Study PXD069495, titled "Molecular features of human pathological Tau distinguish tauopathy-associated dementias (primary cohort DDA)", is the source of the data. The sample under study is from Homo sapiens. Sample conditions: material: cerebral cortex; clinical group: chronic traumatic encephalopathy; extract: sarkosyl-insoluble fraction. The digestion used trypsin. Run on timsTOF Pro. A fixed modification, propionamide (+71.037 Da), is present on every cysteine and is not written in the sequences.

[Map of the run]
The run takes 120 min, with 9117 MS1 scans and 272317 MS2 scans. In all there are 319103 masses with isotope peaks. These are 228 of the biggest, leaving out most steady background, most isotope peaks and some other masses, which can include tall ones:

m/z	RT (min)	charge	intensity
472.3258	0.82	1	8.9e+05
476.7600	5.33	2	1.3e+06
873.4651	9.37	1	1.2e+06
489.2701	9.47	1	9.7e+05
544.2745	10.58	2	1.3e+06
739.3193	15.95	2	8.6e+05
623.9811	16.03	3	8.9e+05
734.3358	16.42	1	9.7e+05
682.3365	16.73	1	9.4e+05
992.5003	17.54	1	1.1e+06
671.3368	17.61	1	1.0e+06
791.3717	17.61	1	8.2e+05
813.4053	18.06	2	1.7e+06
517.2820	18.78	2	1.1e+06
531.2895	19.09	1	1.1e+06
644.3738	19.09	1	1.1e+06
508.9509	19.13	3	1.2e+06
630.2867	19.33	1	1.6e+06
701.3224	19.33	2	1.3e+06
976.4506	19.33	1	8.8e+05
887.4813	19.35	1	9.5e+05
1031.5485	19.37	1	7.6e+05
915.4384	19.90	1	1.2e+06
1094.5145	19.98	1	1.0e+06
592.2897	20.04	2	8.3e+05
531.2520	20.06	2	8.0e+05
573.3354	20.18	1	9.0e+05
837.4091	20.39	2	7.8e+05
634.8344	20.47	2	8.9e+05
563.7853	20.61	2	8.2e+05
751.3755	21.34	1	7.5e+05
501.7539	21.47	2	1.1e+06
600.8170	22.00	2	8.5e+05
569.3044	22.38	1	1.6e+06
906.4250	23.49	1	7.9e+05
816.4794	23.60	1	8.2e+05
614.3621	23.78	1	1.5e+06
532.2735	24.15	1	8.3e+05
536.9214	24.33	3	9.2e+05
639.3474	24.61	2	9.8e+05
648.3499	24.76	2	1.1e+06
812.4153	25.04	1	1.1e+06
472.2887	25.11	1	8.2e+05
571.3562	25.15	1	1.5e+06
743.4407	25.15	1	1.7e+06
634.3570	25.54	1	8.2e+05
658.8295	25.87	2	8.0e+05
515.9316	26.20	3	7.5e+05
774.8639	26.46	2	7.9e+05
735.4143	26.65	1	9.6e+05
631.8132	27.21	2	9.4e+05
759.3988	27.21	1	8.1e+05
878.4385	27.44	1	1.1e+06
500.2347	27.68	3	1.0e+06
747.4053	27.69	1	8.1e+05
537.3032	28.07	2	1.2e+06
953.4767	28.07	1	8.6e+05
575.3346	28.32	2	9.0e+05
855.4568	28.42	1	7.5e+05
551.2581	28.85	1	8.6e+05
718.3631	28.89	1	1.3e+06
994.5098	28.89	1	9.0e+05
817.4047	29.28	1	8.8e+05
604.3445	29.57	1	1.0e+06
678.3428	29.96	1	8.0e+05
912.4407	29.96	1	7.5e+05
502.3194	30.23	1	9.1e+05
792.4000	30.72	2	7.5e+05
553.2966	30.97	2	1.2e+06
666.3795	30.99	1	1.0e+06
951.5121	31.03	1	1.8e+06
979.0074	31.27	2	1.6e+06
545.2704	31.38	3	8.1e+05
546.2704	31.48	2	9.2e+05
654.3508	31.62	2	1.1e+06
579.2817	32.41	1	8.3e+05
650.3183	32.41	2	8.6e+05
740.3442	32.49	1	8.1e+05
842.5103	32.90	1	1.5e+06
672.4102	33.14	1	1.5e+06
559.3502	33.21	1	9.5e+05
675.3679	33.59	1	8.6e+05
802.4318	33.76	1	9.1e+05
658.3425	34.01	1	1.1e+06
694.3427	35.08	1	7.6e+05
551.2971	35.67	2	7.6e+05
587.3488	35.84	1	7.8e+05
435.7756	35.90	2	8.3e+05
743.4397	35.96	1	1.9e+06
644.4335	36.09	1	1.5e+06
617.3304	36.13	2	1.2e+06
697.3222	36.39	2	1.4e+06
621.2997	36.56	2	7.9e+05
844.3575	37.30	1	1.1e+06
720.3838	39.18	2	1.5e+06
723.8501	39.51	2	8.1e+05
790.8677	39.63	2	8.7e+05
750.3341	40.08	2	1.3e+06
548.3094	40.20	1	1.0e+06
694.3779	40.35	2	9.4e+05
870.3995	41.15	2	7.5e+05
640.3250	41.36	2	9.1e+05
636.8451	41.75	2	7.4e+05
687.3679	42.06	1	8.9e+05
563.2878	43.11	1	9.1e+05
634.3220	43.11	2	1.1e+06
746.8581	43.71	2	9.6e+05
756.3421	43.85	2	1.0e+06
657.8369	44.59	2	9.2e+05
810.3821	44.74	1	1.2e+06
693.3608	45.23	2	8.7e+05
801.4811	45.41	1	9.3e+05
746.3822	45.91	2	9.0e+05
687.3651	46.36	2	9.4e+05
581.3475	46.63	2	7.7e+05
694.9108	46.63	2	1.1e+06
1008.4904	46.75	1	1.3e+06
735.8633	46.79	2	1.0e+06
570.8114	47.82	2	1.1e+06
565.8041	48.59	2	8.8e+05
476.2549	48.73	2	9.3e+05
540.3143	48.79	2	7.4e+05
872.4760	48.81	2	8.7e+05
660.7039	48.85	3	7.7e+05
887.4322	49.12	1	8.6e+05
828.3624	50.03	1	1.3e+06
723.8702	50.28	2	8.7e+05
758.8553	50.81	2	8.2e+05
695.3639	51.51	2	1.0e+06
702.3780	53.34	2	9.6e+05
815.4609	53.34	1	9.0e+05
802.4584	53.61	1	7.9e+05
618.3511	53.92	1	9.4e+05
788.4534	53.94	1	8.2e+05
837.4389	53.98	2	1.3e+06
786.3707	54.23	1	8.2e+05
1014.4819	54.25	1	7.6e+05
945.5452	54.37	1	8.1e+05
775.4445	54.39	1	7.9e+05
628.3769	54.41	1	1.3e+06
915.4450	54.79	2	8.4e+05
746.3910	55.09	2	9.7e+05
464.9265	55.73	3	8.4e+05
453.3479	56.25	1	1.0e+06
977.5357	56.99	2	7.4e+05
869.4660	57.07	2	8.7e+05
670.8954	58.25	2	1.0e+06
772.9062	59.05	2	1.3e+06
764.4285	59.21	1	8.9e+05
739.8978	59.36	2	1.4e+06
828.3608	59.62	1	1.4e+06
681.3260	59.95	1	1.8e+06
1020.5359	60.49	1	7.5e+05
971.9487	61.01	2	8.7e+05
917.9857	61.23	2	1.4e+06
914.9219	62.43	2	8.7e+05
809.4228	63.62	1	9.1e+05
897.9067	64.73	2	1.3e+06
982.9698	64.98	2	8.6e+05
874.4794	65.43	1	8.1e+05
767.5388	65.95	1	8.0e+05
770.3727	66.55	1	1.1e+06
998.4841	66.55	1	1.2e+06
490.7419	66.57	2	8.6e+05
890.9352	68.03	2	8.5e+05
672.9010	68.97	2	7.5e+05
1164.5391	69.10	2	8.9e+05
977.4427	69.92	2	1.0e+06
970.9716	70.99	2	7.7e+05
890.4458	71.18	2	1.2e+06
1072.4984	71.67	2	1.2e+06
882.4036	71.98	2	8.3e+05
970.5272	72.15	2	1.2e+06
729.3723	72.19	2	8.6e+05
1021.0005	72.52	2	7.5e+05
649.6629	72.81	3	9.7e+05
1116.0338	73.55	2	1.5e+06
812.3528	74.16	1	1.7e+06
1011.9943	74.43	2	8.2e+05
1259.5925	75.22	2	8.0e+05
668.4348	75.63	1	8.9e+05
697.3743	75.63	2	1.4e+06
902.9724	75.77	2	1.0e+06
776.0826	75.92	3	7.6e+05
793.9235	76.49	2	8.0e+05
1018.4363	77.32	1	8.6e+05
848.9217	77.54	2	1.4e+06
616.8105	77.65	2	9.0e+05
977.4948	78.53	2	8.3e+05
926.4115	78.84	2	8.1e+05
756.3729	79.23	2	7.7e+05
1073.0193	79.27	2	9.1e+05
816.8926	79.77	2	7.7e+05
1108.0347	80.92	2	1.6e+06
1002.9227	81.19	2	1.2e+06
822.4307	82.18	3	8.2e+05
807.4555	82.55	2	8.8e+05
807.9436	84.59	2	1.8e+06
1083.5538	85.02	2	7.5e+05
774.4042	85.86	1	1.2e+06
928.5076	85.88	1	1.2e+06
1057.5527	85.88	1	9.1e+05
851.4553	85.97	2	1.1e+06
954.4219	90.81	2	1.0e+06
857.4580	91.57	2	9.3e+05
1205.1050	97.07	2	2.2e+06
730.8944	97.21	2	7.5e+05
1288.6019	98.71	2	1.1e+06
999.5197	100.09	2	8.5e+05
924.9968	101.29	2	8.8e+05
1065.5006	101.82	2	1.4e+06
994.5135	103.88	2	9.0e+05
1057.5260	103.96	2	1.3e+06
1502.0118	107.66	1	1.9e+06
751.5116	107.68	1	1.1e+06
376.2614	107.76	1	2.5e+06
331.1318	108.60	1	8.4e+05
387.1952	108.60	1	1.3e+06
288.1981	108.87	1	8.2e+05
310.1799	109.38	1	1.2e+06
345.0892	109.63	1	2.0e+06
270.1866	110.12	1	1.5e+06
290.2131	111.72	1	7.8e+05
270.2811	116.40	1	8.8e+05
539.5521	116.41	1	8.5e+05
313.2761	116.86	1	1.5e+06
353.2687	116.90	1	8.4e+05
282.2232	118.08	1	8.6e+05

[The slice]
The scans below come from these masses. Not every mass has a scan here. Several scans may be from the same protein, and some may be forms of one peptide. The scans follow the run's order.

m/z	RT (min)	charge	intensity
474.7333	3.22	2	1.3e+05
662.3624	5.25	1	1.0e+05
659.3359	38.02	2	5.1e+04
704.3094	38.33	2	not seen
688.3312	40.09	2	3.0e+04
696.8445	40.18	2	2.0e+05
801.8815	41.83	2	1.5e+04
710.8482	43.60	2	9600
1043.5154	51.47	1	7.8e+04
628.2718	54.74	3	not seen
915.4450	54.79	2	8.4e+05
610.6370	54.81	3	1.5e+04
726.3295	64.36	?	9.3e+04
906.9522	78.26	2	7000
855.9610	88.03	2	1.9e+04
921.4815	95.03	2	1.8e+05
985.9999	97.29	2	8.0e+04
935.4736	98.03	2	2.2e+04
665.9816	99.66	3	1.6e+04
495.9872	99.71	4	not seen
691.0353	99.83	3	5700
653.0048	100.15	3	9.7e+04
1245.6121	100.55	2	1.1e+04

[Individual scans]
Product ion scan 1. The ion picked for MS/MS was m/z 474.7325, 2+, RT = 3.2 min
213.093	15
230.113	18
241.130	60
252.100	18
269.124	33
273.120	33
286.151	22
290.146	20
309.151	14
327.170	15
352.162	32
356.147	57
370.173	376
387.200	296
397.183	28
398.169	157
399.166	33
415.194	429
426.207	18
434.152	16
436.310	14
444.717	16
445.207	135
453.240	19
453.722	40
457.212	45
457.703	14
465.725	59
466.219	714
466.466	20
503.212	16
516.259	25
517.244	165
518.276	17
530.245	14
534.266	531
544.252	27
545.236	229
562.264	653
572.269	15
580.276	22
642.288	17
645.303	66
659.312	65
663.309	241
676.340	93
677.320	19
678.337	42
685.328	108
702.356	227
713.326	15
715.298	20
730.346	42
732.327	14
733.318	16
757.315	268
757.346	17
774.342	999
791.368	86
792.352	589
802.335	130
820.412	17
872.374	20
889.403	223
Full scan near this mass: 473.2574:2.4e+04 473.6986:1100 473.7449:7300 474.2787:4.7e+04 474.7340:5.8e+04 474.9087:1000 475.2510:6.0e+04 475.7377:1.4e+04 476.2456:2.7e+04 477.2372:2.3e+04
Assignment: REEFPDR [0.99]
From: Tubulin beta-4A chain (TUBB4A, P04350) (or a close relative)
Annotated peaks: b2-NH3+ 269.124; y2-NH3+ 273.120; b2+ 286.151; y2+ 290.146; y3-NH3+ 370.173; y3+ 387.200; b3-H2O+ 397.183; b3-NH3+ 398.169; b3+ 415.194; prec-H2O++ 465.725; prec-NH3++ 466.219; internal EEFP 503.212; y4-H2O+ 516.259; y4-NH3+ 517.244; y4+ 534.266; b4-H2O+ 544.252; b4-NH3+ 545.236; b4+ 562.264; b5-NH3+ 642.288; y5-H2O+ 645.303; b5+ 659.312; y5+ 663.309; b6-NH3+ 757.315; b6+ 774.342; y6+ 792.352

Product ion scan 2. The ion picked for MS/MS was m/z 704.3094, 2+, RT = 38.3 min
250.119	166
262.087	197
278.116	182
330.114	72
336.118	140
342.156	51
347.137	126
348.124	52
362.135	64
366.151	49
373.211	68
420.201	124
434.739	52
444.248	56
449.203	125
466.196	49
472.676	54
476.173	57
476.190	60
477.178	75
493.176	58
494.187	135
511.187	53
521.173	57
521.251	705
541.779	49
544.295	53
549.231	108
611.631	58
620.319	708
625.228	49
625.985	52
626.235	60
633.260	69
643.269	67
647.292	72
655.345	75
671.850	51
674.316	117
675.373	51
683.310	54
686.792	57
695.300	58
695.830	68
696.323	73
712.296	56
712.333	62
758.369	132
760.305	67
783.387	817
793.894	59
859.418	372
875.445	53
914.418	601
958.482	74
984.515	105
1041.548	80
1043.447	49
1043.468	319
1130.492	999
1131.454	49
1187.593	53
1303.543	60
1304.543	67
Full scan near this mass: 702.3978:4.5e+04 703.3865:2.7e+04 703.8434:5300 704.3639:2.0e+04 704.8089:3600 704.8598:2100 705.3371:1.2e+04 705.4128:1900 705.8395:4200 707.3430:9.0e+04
Assignment: NYSEMYVTCAR [0.99]
From: Regucalcin (RGN, Q15493)
Annotated peaks: a2+ 250.119; b2+ 278.116; b3-H2O+ 347.137; b3-NH3+ 348.124; y3+ 420.201; y7-NH3++ 449.203; a4+ 466.196; b4-H2O+ 476.173; b4+ 494.187; internal YSEM 511.187; y4+ 521.251; y5+ 620.319; b5+ 625.228; y10++ 647.292; prec-H2O++ 695.300; y6+ 783.387; y7+ 914.418; y8+ 1043.468; y9+ 1130.492

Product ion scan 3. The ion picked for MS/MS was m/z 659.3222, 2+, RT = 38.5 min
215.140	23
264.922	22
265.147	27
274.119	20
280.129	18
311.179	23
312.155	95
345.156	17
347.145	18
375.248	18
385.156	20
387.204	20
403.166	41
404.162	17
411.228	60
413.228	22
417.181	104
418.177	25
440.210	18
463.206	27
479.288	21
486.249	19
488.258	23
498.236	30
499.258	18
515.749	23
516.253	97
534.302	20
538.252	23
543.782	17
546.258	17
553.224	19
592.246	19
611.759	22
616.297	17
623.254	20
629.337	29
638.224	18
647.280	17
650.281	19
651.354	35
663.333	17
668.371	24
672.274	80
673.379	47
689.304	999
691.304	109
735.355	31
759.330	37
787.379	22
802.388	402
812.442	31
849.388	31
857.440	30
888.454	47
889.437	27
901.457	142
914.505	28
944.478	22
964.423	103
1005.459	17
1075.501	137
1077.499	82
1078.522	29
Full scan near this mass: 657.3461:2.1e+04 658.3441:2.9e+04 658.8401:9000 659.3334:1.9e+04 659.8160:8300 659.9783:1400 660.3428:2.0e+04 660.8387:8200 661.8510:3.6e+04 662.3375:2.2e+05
Assignment: IECVLPENCR [0.99]
From: Regucalcin (RGN, Q15493)
Annotated peaks: a2+ 215.140; y5++ 345.156; internal ECV-H2O 385.156; internal CVL 387.204; internal ECV 403.166; b3+ 417.181; y3+ 463.206; a4+ 488.258; b4-H2O+ 498.236; b4+ 516.253; y8++ 538.252; y4+ 592.246; b5+ 629.337; y5-NH3+ 672.274; y5+ 689.304; y6+ 802.388; y7+ 901.457; y8+ 1075.501

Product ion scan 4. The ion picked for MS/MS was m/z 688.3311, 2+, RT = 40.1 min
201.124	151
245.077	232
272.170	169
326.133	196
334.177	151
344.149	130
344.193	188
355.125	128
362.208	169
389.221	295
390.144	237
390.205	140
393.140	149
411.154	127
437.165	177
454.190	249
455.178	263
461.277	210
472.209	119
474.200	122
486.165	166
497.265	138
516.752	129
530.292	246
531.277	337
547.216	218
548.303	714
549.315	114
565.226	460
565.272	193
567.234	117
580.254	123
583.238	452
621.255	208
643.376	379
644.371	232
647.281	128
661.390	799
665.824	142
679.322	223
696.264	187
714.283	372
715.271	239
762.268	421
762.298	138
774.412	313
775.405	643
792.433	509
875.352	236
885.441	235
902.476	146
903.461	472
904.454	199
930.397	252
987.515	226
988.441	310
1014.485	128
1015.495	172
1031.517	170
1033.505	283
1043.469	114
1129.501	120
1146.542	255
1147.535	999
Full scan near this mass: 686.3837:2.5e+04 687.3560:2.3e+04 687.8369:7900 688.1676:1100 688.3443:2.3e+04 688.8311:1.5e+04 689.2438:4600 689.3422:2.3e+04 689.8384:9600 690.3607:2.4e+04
Assignment: EVDEQ[Ammonia-loss]MLSVQSK [0.55] / something else [0.45]
From: Tubulin beta-4A chain (TUBB4A, P04350), if the peptide is right
Annotated peaks: a2+ 201.124; internal DE 245.077; b3-H2O+ 326.133; b3+ 344.149; y3-H2O+ 344.193; y3+ 362.208; b4-H2O+ 455.178; y4+ 461.277; y9++ 516.752; y5-H2O+ 530.292; y5-NH3+ 531.277; y5+ 548.303; y10-H2O++ 565.272; y6-H2O+ 643.376; y6-NH3+ 644.371; y6+ 661.390; prec-H2O++ 679.322; b6+ 715.271; y7-H2O+ 774.412; y7-NH3+ 775.405; y7+ 792.433; y8-H2O+ 885.441; y8+ 903.461; y9-H2O+ 1014.485; y9-NH3+ 1015.495; y10-H2O+ 1129.501; y10+ 1147.535

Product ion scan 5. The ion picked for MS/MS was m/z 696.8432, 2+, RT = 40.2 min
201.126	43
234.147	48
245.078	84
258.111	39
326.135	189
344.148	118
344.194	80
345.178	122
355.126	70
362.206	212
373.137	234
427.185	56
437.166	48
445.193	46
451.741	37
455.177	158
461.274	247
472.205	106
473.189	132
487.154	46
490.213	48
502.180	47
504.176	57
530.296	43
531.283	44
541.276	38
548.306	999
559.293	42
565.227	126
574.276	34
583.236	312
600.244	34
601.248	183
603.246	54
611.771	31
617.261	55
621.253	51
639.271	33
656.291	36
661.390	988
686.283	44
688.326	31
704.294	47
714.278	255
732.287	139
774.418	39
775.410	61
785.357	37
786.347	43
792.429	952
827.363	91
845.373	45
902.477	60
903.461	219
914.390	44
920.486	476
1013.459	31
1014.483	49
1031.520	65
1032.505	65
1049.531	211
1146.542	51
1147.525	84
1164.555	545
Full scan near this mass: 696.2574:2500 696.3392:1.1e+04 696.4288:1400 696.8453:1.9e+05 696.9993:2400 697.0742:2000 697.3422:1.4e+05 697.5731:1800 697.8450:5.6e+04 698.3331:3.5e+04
Assignment: EVDEQMLSVQSK [0.99]
From: Tubulin beta-4A chain (TUBB4A, P04350)
Annotated peaks: a2+ 201.126; y2+ 234.147; internal DE 245.078; internal EQ 258.111; b3-H2O+ 326.135; b3+ 344.148; y3-H2O+ 344.194; y3-NH3+ 345.178; internal DEQ-H2O 355.126; y3+ 362.206; internal DEQ 373.137; a4+ 445.193; y8-H2O++ 451.741; b4-H2O+ 455.177; y4+ 461.274; internal VDEQ 472.205; b4+ 473.189; internal DEQM 504.176; y5-H2O+ 530.296; y5-NH3+ 531.283; y5+ 548.306; y10-NH3++ 574.276; b5-H2O+ 583.236; b5+ 601.248; y6+ 661.390; prec-NH3++ 688.326; a6+ 704.294; b6-H2O+ 714.278; b6+ 732.287; y7-H2O+ 774.418; y7-NH3+ 775.410; y7+ 792.429; b7-H2O+ 827.363; b7+ 845.373; y8-H2O+ 902.477; y8-NH3+ 903.461; b8-H2O+ 914.390; y8+ 920.486; b9-H2O+ 1013.459; y9-H2O+ 1031.520; y9-NH3+ 1032.505; y9+ 1049.531; y10-H2O+ 1146.542; y10-NH3+ 1147.525; y10+ 1164.555

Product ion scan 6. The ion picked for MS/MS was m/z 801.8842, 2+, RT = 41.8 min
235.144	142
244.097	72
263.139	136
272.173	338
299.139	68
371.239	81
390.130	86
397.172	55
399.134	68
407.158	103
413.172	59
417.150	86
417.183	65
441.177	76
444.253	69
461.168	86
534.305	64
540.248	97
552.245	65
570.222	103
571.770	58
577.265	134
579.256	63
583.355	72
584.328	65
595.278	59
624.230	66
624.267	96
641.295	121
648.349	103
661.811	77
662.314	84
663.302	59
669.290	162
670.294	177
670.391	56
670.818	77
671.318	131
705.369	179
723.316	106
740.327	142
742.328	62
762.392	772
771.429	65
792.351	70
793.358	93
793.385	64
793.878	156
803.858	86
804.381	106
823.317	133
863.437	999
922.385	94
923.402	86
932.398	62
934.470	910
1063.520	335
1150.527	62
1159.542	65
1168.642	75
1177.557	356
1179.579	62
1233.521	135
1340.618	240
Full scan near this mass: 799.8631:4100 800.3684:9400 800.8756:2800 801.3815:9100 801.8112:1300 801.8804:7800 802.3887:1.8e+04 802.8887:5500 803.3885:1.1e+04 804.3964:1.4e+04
Assignment: VYYNEATGGNYVPR [0.99]
From: Tubulin beta-4A chain (TUBB4A, P04350)
Annotated peaks: a2+ 235.144; b2+ 263.139; y2+ 272.173; y3+ 371.239; internal YNE 407.158; internal YYN 441.177; y4+ 534.305; b4+ 540.248; internal YYNE 570.222; a5+ 641.295; y5+ 648.349; y12-H2O++ 661.811; y12-H2O++ M+1 662.314; b5+ 669.290; y12++ 670.818; y6+ 705.369; b6+ 740.327; y7+ 762.392; y8+ 863.437; y9+ 934.470; y10+ 1063.520; y11-H2O+ 1159.542; y11+ 1177.557; y12+ 1340.618

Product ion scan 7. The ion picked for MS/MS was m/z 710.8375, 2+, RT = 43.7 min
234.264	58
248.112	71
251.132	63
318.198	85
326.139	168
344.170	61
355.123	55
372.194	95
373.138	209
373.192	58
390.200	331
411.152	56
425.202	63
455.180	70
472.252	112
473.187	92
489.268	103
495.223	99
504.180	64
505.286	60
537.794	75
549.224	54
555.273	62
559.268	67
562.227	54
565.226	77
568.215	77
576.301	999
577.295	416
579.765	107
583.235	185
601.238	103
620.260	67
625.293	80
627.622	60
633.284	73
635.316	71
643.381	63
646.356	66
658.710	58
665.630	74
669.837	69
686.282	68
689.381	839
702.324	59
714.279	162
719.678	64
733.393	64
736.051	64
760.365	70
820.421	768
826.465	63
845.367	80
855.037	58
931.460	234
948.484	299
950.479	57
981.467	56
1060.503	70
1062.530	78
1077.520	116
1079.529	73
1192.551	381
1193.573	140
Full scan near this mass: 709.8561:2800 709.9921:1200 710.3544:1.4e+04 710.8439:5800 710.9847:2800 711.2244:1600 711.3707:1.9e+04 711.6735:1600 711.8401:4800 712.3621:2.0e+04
Relative to scan 5, this peptide measures about 27.99 Da heavier. Recurring here: that scan's b4+, b5+ and b7+. Shifted by that mass: scan 5's y3+ to 390.200, y4+ to 489.268, y5+ to 576.301, y6+ to 689.381, y7+ to 820.421.
Assignment: EVDEQMLSVQS[Formyl]K [0.85] / something else [0.15]
From: Tubulin beta-4A chain (TUBB4A, P04350)
Annotated peaks: b3-H2O+ 326.139; internal DEQ-H2O 355.123; y3-H2O+ 372.194; internal DEQ 373.138; internal QML 373.192; y3+ 390.200; b4-H2O+ 455.180; b4+ 473.187; y4+ 489.268; y5-NH3+ 559.268; y5+ 576.301; b5-H2O+ 583.235; b5+ 601.238; y6+ 689.381; prec-NH3++ 702.324; b6-H2O+ 714.279; y7+ 820.421; b7+ 845.367; y8-NH3+ 931.460; y8+ 948.484; y9-NH3+ 1060.503; y9+ 1077.520; y10+ 1192.551

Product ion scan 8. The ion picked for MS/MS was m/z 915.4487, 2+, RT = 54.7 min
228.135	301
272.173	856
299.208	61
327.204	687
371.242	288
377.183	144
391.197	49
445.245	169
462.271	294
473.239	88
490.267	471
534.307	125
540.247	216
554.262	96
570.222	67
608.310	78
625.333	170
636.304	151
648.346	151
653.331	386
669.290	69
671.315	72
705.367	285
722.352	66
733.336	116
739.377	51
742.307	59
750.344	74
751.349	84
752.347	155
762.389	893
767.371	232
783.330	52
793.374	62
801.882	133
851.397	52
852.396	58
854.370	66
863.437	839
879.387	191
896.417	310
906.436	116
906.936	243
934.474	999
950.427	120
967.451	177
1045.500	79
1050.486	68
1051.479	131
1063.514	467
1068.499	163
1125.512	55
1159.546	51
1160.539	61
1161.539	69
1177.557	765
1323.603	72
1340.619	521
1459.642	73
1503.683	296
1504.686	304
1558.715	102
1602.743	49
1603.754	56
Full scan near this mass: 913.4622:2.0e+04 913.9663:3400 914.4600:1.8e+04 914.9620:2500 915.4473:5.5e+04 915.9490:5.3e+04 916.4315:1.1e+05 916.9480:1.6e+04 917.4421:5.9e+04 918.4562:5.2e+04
Compared with scan 6, the neutral mass is about 227.13 Da heavier. Shared peaks include that scan's y5+, y6+, y7+, y8+, y9+, y10+, y11+ and y12+. Shifted by that mass: scan 6's b2+ to 490.267 (b4+ here), b4+ to 767.371 (b6+ here), b5+ to 896.417 (b7+ here), b6+ to 967.451 (b8+ here).
Assignment: INVYYNEATGGNYVPR [0.99]
From: Tubulin beta-4A chain (TUBB4A, P04350)
Annotated peaks: b2+ 228.135; y2+ 272.173; a3+ 299.208; b3+ 327.204; y3+ 371.242; internal NVY 377.183; a4+ 462.271; b4-NH3+ 473.239; b4+ 490.267; y4+ 534.307; internal NVYY 540.247; internal YYNE 570.222; a5+ 625.333; b5-NH3+ 636.304; y5+ 648.346; b5+ 653.331; y6+ 705.367; a6+ 739.377; b6-NH3+ 750.344; y13++ 752.347; y7+ 762.389; b6+ 767.371; y14-NH3++ 793.374; y14++ 801.882; y8+ 863.437; b7-NH3+ 879.387; b7+ 896.417; prec-H2O++ 906.436; prec-NH3++ 906.936; y9+ 934.474; b8-NH3+ 950.427; b8+ 967.451; y10-H2O+ 1045.500; b9-H2O+ 1050.486; b9-NH3+ 1051.479; y10+ 1063.514; b9+ 1068.499; b10+ 1125.512; y11-H2O+ 1159.546; y11-NH3+ 1160.539; y11-NH3+ M+1 1161.539; y11+ 1177.557; y12-NH3+ 1323.603; y12+ 1340.619; b13+ 1459.642; y13+ 1503.683; y13+ M+1 1504.686; b14+ 1558.715; y14+ 1602.743; y14+ M+1 1603.754

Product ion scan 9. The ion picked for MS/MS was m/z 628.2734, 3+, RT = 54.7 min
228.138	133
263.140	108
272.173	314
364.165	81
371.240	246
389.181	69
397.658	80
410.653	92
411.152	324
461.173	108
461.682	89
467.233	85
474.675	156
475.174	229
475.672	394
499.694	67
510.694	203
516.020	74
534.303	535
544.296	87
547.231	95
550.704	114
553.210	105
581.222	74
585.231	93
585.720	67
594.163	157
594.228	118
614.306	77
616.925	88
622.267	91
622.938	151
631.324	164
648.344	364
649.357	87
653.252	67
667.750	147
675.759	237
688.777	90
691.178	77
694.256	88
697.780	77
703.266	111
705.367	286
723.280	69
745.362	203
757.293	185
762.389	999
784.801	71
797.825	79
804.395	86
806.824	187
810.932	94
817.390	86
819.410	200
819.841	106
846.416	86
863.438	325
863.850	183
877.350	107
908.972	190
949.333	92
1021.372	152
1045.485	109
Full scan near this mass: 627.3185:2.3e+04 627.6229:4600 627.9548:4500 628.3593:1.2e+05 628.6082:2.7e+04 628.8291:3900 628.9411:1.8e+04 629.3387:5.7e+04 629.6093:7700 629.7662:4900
Relative to scan 8, the neutral mass is about 52.92 Da heavier. The peaks in common include that scan's b2+, y2+, y3+, y4+, y5+, y6+, y7+ and y8+. Shifted by that mass: scan 8's b7+ to 949.333.
Assignment: INVYYNEATGGNYVPR, carrying an iron(III) ion in place of three protons (+52.911 Da) at an undetermined site [0.90]
From: Tubulin beta-4A chain (TUBB4A, P04350)
Annotated peaks: b2+ 228.138; y2+ 272.173; y3+ 371.240; y4+ 534.303; prec-H2O+++ 622.267; y5-NH3+ 631.324; y5+ 648.344; y6+ 705.367; y7-NH3+ 745.362; y7+ 762.389; y8-NH3+ 846.416; y8+ 863.438; b7+ 949.333

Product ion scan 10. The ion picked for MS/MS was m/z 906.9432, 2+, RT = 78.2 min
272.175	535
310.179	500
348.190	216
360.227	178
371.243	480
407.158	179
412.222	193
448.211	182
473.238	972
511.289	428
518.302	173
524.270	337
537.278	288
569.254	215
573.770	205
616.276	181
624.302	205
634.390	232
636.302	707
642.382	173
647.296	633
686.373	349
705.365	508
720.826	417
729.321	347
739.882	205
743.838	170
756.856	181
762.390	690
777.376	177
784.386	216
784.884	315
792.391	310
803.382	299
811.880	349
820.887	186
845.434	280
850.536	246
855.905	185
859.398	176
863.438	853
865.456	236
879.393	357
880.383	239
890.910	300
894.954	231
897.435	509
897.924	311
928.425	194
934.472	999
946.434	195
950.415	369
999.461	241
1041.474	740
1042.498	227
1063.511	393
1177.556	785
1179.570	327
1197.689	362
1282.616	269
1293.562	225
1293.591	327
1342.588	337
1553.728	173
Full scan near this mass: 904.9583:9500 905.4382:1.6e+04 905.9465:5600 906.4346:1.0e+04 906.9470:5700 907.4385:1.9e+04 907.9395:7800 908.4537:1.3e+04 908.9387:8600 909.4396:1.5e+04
Relative to scan 8, this peptide measures about 17.01 Da lighter. The peaks in common include that scan's y2+, y3+, y6+, y7+, y8+, y9+, y10+ and y11+. Moved by the same mass: that scan's b7+ to 879.393.
Assignment: IN[Ammonia-loss]VYYNEATGGNYVPR [0.70] / something else [0.30]
From: Tubulin beta-4A chain (TUBB4A, P04350), if the peptide is right
Annotated peaks: y2+ 272.175; b3+ 310.179; y3+ 371.243; internal YNE 407.158; b4+ 473.238; b5+ 636.302; y6+ 705.365; y13-NH3++ 743.838; y7+ 762.390; y8-H2O+ 845.434; y8+ 863.438; b7+ 879.393; prec-H2O++ 897.924; y9+ 934.472; b8+ 950.415; y10+ 1063.511; y11+ 1177.556

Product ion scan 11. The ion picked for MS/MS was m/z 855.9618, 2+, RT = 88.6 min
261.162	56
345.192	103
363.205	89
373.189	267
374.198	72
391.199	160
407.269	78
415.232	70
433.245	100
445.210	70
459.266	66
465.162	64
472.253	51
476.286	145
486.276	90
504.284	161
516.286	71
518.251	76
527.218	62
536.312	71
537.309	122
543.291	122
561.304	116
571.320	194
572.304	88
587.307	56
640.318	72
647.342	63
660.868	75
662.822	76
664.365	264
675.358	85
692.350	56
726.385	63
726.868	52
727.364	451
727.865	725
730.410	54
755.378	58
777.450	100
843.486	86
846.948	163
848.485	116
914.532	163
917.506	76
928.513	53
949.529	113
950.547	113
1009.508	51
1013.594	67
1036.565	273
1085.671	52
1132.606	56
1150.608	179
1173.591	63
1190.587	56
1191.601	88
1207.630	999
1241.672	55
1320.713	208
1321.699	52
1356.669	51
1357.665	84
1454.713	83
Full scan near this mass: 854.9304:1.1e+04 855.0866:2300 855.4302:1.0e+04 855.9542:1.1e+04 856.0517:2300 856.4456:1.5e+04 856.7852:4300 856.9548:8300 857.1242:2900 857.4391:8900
Assignment: AATFIGNSTAIQELFK [0.99]
From: Tubulin beta-4A chain (TUBB4A, P04350)
Annotated peaks: a4+ 363.205; b4-H2O+ 373.189; b4+ 391.199; y3+ 407.269; internal ATFI 433.245; a5+ 476.286; b5-H2O+ 486.276; b5+ 504.284; y4+ 536.312; b6-H2O+ 543.291; b6+ 561.304; y5-NH3+ 647.342; y12++ 660.868; y5+ 664.365; y6+ 777.450; prec-H2O++ 846.948; y7+ 848.485; y8+ 949.529; y9+ 1036.565; y10-H2O+ 1132.606; y10+ 1150.608; y11+ 1207.630; y12+ 1320.713

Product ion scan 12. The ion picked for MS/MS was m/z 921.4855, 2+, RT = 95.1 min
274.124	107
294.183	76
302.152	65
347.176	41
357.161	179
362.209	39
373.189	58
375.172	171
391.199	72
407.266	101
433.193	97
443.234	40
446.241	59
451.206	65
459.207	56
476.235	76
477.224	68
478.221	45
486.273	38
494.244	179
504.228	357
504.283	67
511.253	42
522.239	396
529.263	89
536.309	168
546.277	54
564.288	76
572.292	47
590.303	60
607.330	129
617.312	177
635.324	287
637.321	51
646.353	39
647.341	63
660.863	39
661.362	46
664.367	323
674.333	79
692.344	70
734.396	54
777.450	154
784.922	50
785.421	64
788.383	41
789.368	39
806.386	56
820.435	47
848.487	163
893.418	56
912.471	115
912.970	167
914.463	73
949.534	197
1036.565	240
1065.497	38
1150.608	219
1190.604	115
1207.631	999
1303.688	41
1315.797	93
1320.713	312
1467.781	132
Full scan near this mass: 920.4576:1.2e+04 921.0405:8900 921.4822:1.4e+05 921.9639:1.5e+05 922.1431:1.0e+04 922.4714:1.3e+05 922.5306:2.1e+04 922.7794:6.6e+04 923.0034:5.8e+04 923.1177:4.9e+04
Relative to scan 11, this peptide measures about 131.05 Da heavier. Recurring here: that scan's y6+, y7+, y8+, y9+, y10+, y11+, y12+ and y12++. Moved by the same mass: that scan's b4+ to 522.239 (b5+ here), b5+ to 635.324 (b6+ here), b6+ to 692.344 (b7+ here).
Assignment: MAATFIGNSTAIQELFK [0.99]
From: Tubulin beta-4A chain (TUBB4A, P04350)
Annotated peaks: b3+ 274.124; y2+ 294.183; a4+ 347.176; b4-H2O+ 357.161; internal TFI 362.209; b4+ 375.172; internal AATF 391.199; y3+ 407.266; a5+ 494.244; b5-H2O+ 504.228; b5+ 522.239; y4+ 536.309; a6+ 607.330; b6-H2O+ 617.312; b6+ 635.324; y5-H2O+ 646.353; y5-NH3+ 647.341; y12++ 660.863; y12++ M+1 661.362; y5+ 664.367; b7-H2O+ 674.333; b7+ 692.344; y13++ 734.396; y6+ 777.450; y14++ 784.922; y14++ M+1 785.421; b8-H2O+ 788.383; b8-NH3+ 789.368; b8+ 806.386; y15++ 820.435; y7+ 848.487; b9+ 893.418; prec-H2O++ 912.471; prec-NH3++ 912.970; y8+ 949.534; y9+ 1036.565; b11+ 1065.497; y10+ 1150.608; y11-NH3+ 1190.604; y11+ 1207.631; y12-NH3+ 1303.688; y12+ 1320.713; y13+ 1467.781

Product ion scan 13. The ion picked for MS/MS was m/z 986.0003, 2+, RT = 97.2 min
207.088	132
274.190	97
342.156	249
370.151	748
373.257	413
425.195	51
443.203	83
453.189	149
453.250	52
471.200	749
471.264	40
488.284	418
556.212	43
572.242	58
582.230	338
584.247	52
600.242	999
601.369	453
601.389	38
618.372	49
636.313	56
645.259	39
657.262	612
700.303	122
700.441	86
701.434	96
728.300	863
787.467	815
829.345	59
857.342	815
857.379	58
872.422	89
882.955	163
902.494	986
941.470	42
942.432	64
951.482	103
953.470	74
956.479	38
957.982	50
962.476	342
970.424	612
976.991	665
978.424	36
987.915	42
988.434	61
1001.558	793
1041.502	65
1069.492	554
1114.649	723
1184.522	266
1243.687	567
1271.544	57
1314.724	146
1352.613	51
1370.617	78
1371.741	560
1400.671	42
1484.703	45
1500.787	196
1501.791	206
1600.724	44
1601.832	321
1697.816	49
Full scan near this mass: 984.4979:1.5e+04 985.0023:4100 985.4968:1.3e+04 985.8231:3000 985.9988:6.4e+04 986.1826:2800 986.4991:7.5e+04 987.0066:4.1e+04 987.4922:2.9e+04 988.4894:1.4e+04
Assignment: not identified

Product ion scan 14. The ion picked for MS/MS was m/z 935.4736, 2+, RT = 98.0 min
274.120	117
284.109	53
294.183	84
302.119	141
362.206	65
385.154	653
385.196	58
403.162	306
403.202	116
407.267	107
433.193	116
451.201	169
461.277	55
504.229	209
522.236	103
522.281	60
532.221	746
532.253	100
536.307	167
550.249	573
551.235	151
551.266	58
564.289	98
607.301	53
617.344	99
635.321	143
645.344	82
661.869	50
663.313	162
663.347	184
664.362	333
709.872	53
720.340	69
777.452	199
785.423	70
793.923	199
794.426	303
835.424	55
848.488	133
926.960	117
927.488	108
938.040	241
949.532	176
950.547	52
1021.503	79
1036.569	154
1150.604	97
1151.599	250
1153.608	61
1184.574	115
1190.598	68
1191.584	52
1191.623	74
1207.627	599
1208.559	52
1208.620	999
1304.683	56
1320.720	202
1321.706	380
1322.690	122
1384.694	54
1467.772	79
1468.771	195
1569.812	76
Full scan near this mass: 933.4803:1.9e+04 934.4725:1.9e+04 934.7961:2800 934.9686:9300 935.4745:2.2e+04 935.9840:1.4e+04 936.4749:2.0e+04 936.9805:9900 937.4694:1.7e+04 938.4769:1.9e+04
Relative to scan 12, this peptide measures about 27.98 Da heavier. Shared peaks include scan 12's y6+, y7+, y8+, y9+, y10+, y11+, y12+ and y13+. Shifted by that mass: that scan's b6+ to 663.313.
Assignment: [Formyl]-MAATFIGNSTAIQELFK [0.90]
From: Tubulin beta-4A chain (TUBB4A, P04350)
Annotated peaks: a3+ 274.120; b3-H2O+ 284.109; y2+ 294.183; b3+ 302.119; internal TFI 362.206; b4-H2O+ 385.154; b4+ 403.162; y3+ 407.267; b5-H2O+ 532.221; y4+ 536.307; a6+ 635.321; b6+ 663.313; y5+ 664.362; b7+ 720.340; y6+ 777.452; y7+ 848.488; prec-NH3++ 926.960; y8+ 949.532; y9+ 1036.569; y10+ 1150.604; y11-NH3+ 1190.598; y11+ 1207.627; y12+ 1320.720; y13+ 1467.772

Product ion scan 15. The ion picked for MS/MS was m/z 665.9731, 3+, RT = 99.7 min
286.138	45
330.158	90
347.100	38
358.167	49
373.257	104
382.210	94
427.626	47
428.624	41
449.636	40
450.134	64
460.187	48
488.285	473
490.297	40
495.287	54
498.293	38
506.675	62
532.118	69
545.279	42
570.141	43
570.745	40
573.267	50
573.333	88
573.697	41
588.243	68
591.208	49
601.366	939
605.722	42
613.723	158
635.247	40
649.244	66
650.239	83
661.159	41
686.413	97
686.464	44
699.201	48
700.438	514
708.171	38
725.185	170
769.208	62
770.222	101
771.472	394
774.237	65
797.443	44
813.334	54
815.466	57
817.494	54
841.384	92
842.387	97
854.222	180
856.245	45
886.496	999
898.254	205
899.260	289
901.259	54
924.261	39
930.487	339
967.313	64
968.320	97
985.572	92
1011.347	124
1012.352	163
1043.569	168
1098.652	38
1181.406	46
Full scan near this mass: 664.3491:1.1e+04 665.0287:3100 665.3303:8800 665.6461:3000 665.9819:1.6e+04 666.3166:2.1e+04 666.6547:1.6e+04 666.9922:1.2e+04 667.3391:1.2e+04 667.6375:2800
Assignment: GHYTEGAELVDAVLDVVR, carrying an iron(III) ion in place of three protons (+52.911 Da) at an undetermined site [0.90]
From: Tubulin beta-4A chain (TUBB4A, P04350) (or a close relative)
Annotated peaks: a3+ 330.158; y3+ 373.257; b8++ 449.636; y4+ 488.285; b5+ 588.243; y5+ 601.366; y6+ 700.438; y7+ 771.472; y8+ 886.496; b8+ 898.254; y9+ 985.572; b9+ 1011.347; y10+ 1098.652

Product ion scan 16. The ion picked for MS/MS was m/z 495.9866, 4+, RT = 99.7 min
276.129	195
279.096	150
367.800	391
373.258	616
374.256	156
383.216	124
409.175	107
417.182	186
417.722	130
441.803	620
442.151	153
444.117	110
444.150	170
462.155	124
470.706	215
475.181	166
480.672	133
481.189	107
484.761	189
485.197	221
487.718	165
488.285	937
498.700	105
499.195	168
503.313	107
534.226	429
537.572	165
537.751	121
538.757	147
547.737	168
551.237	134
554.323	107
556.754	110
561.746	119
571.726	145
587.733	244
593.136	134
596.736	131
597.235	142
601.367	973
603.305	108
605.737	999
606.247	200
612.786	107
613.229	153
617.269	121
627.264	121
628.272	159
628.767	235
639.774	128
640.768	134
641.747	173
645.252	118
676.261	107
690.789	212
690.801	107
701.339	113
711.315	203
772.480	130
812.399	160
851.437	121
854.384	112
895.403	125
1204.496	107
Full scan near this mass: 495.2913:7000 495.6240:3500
Compared with scan 15, the neutral mass is about 14.98 Da lighter. Recurring here: that scan's y3+, y4+ and y5+. Moved by the same mass, divided by the ion's charge: that scan's b8++ to 442.151.
Assignment: GHYTEGAELVDAVLDVVR, carrying a calcium ion in place of two protons (+37.947 Da) at an undetermined site [0.90]
From: Tubulin beta-4A chain (TUBB4A, P04350) (or a close relative)
Annotated peaks: y3+ 373.258; b8++ 442.151; y4+ 488.285; b9++ 498.700; b11-H2O++ 596.736; b11-H2O++ M+1 597.235; y5+ 601.367; b11++ 605.737; a6+ 617.269; b6-H2O+ 627.264; b6+ 645.252; b13++ 690.789; y15++ 812.399; b16++ 854.384

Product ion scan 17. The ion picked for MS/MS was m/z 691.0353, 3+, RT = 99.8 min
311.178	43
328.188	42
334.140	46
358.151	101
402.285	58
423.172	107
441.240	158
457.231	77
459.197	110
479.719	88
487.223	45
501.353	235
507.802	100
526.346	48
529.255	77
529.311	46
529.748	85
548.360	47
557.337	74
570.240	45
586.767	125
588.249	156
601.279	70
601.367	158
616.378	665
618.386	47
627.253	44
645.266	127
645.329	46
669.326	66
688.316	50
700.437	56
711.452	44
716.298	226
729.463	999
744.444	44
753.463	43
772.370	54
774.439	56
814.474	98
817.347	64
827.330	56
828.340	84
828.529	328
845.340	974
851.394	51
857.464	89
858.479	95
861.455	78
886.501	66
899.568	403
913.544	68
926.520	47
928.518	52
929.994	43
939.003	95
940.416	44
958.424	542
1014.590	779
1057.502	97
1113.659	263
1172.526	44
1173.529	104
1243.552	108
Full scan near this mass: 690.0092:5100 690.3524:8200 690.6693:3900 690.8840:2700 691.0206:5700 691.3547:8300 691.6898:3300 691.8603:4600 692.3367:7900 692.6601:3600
Assignment: GHYTEGAELVDAVLDVVRK [0.99]
From: Tubulin beta-4A chain (TUBB4A, P04350) (or a close relative)
Annotated peaks: internal LVD 328.188; b3+ 358.151; y3+ 402.285; b8++ 423.172; internal ELVD 457.231; b4+ 459.197; b9++ 479.719; y4+ 501.353; y9++ 507.802; b10++ 529.255; y10++ 557.337; b5-H2O+ 570.240; b11++ 586.767; b5+ 588.249; y5+ 616.378; b6-H2O+ 627.253; b6+ 645.266; y6-H2O+ 711.452; b7+ 716.298; y6+ 729.463; a8+ 817.347; b8-H2O+ 827.330; y7+ 828.529; b8+ 845.340; y16++ 857.464; y8+ 899.568; y17-H2O++ 929.994; y17++ 939.003; b9-H2O+ 940.416; b9+ 958.424; y9+ 1014.590; b10+ 1057.502; y10+ 1113.659; b11+ 1172.526; b12+ 1243.552

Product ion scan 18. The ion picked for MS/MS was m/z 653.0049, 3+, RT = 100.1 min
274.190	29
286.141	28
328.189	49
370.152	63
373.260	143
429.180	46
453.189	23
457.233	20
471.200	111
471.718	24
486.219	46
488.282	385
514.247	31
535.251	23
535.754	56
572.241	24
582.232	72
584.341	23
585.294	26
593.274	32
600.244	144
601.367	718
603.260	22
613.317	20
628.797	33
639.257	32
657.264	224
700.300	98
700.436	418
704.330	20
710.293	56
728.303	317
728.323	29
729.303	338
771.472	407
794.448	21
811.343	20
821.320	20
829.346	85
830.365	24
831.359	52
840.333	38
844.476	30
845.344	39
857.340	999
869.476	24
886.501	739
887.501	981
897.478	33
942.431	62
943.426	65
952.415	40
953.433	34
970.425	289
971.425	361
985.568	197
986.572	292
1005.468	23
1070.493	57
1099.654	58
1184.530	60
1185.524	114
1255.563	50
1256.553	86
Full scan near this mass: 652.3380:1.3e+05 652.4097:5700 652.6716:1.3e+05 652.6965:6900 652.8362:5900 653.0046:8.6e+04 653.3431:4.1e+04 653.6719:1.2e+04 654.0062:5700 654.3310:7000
Assignment: GHYTEGAE[Methyl]LVDAVLDVVR [0.15] / GHYTE[Methyl]GAELVDAVLDVVR [0.15] / something else [0.70]
Too few site-determining ions to place the modification firmly.
From: Tubulin beta-4A chain (TUBB4A, P04350) (or a close relative), if the peptide is right
Annotated peaks (first sequence): y2+ 274.190; internal VDA 286.141; internal AE[Methyl]L 328.189; y3+ 373.260; y4+ 488.282; y5-NH3+ 584.341; y5+ 601.367; y6+ 700.436; y7+ 771.472; y8-NH3+ 869.476; y8+ 886.501; y9+ 985.568

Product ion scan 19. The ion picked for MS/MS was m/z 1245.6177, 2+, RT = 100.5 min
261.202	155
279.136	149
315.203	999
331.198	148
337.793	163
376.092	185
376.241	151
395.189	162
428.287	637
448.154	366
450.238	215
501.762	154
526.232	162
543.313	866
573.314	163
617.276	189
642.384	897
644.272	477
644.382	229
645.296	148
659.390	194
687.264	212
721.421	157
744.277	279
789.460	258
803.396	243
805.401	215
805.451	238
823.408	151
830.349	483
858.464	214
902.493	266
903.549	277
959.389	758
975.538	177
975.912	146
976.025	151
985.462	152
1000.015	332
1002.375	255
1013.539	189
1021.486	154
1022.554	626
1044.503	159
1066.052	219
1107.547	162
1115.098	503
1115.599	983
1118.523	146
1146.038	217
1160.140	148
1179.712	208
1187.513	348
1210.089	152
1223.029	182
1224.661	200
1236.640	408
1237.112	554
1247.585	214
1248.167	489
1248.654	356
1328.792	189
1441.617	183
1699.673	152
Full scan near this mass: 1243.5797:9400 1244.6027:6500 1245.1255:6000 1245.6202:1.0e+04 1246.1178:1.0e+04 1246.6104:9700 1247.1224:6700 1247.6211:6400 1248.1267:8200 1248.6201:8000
Assignment: CGESPVWEEVSNSLLFVDIPAK [0.90]
From: Regucalcin (RGN, Q15493)
Annotated peaks: y3+ 315.203; y4+ 428.287; b4+ 448.154; y5+ 543.313; y6+ 642.384; b6+ 644.272; y7+ 789.460; b7+ 830.349; b8+ 959.389; y18-NH3++ 1013.539; b10+ 1187.513; prec-NH3++ 1237.112

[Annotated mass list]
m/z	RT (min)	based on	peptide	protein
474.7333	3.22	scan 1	REEFPDR	TUBB4A (or a close relative)
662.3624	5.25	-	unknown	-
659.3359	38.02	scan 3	IECVLPENCR	RGN
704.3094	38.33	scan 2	NYSEMYVTCAR	RGN
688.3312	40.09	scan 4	EVDEQ[Ammonia-loss]MLSVQSK (uncertain)	TUBB4A, if the peptide is right
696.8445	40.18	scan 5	EVDEQMLSVQSK	TUBB4A
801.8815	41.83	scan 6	VYYNEATGGNYVPR	TUBB4A
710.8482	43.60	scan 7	EVDEQMLSVQS[Formyl]K	TUBB4A
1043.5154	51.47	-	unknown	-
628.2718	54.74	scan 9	INVYYNEATGGNYVPR and an iron(III) ion in place of three protons (+52.911 Da), position not fixed by the fragments	TUBB4A
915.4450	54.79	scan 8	INVYYNEATGGNYVPR	TUBB4A
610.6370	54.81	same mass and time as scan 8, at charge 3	INVYYNEATGGNYVPR	TUBB4A
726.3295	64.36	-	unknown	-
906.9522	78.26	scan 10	IN[Ammonia-loss]VYYNEATGGNYVPR (uncertain)	TUBB4A, if the peptide is right
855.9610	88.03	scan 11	AATFIGNSTAIQELFK	TUBB4A
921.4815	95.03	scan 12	MAATFIGNSTAIQELFK	TUBB4A
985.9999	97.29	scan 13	unknown	-
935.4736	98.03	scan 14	[Formyl]-MAATFIGNSTAIQELFK	TUBB4A
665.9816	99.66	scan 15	GHYTEGAELVDAVLDVVR, carrying an iron(III) ion in place of three protons (+52.911 Da) at an undetermined site	TUBB4A (or a close relative)
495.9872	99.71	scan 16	GHYTEGAELVDAVLDVVR and a calcium ion in place of two protons (+37.947 Da), position not fixed by the fragments	TUBB4A (or a close relative)
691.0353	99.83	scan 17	GHYTEGAELVDAVLDVVRK	TUBB4A (or a close relative)
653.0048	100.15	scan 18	GHYTEGAE[Methyl]LVDAVLDVVR (only a guess)	TUBB4A (or a close relative), if the peptide is right
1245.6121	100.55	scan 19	CGESPVWEEVSNSLLFVDIPAK	RGN

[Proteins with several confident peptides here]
- Scans 1, 5, 6, 7, 8, 9, 11, 12, 14, 15, 16 and 17: 8 peptides of Tubulin beta-4A chain (TUBB4A, P04350). These scans cover residues 47-62, 104-122, 156-162, 325-336 and 363-379 of its 444 residues. 3 of the peptides could also come from a close relative. Scans 4, 10 and 18 may belong here too.
- Scans 2, 3 and 19: 3 peptides of Regucalcin (RGN, Q15493). These scans cover residues 6-37 and 254-264 of its 299 residues.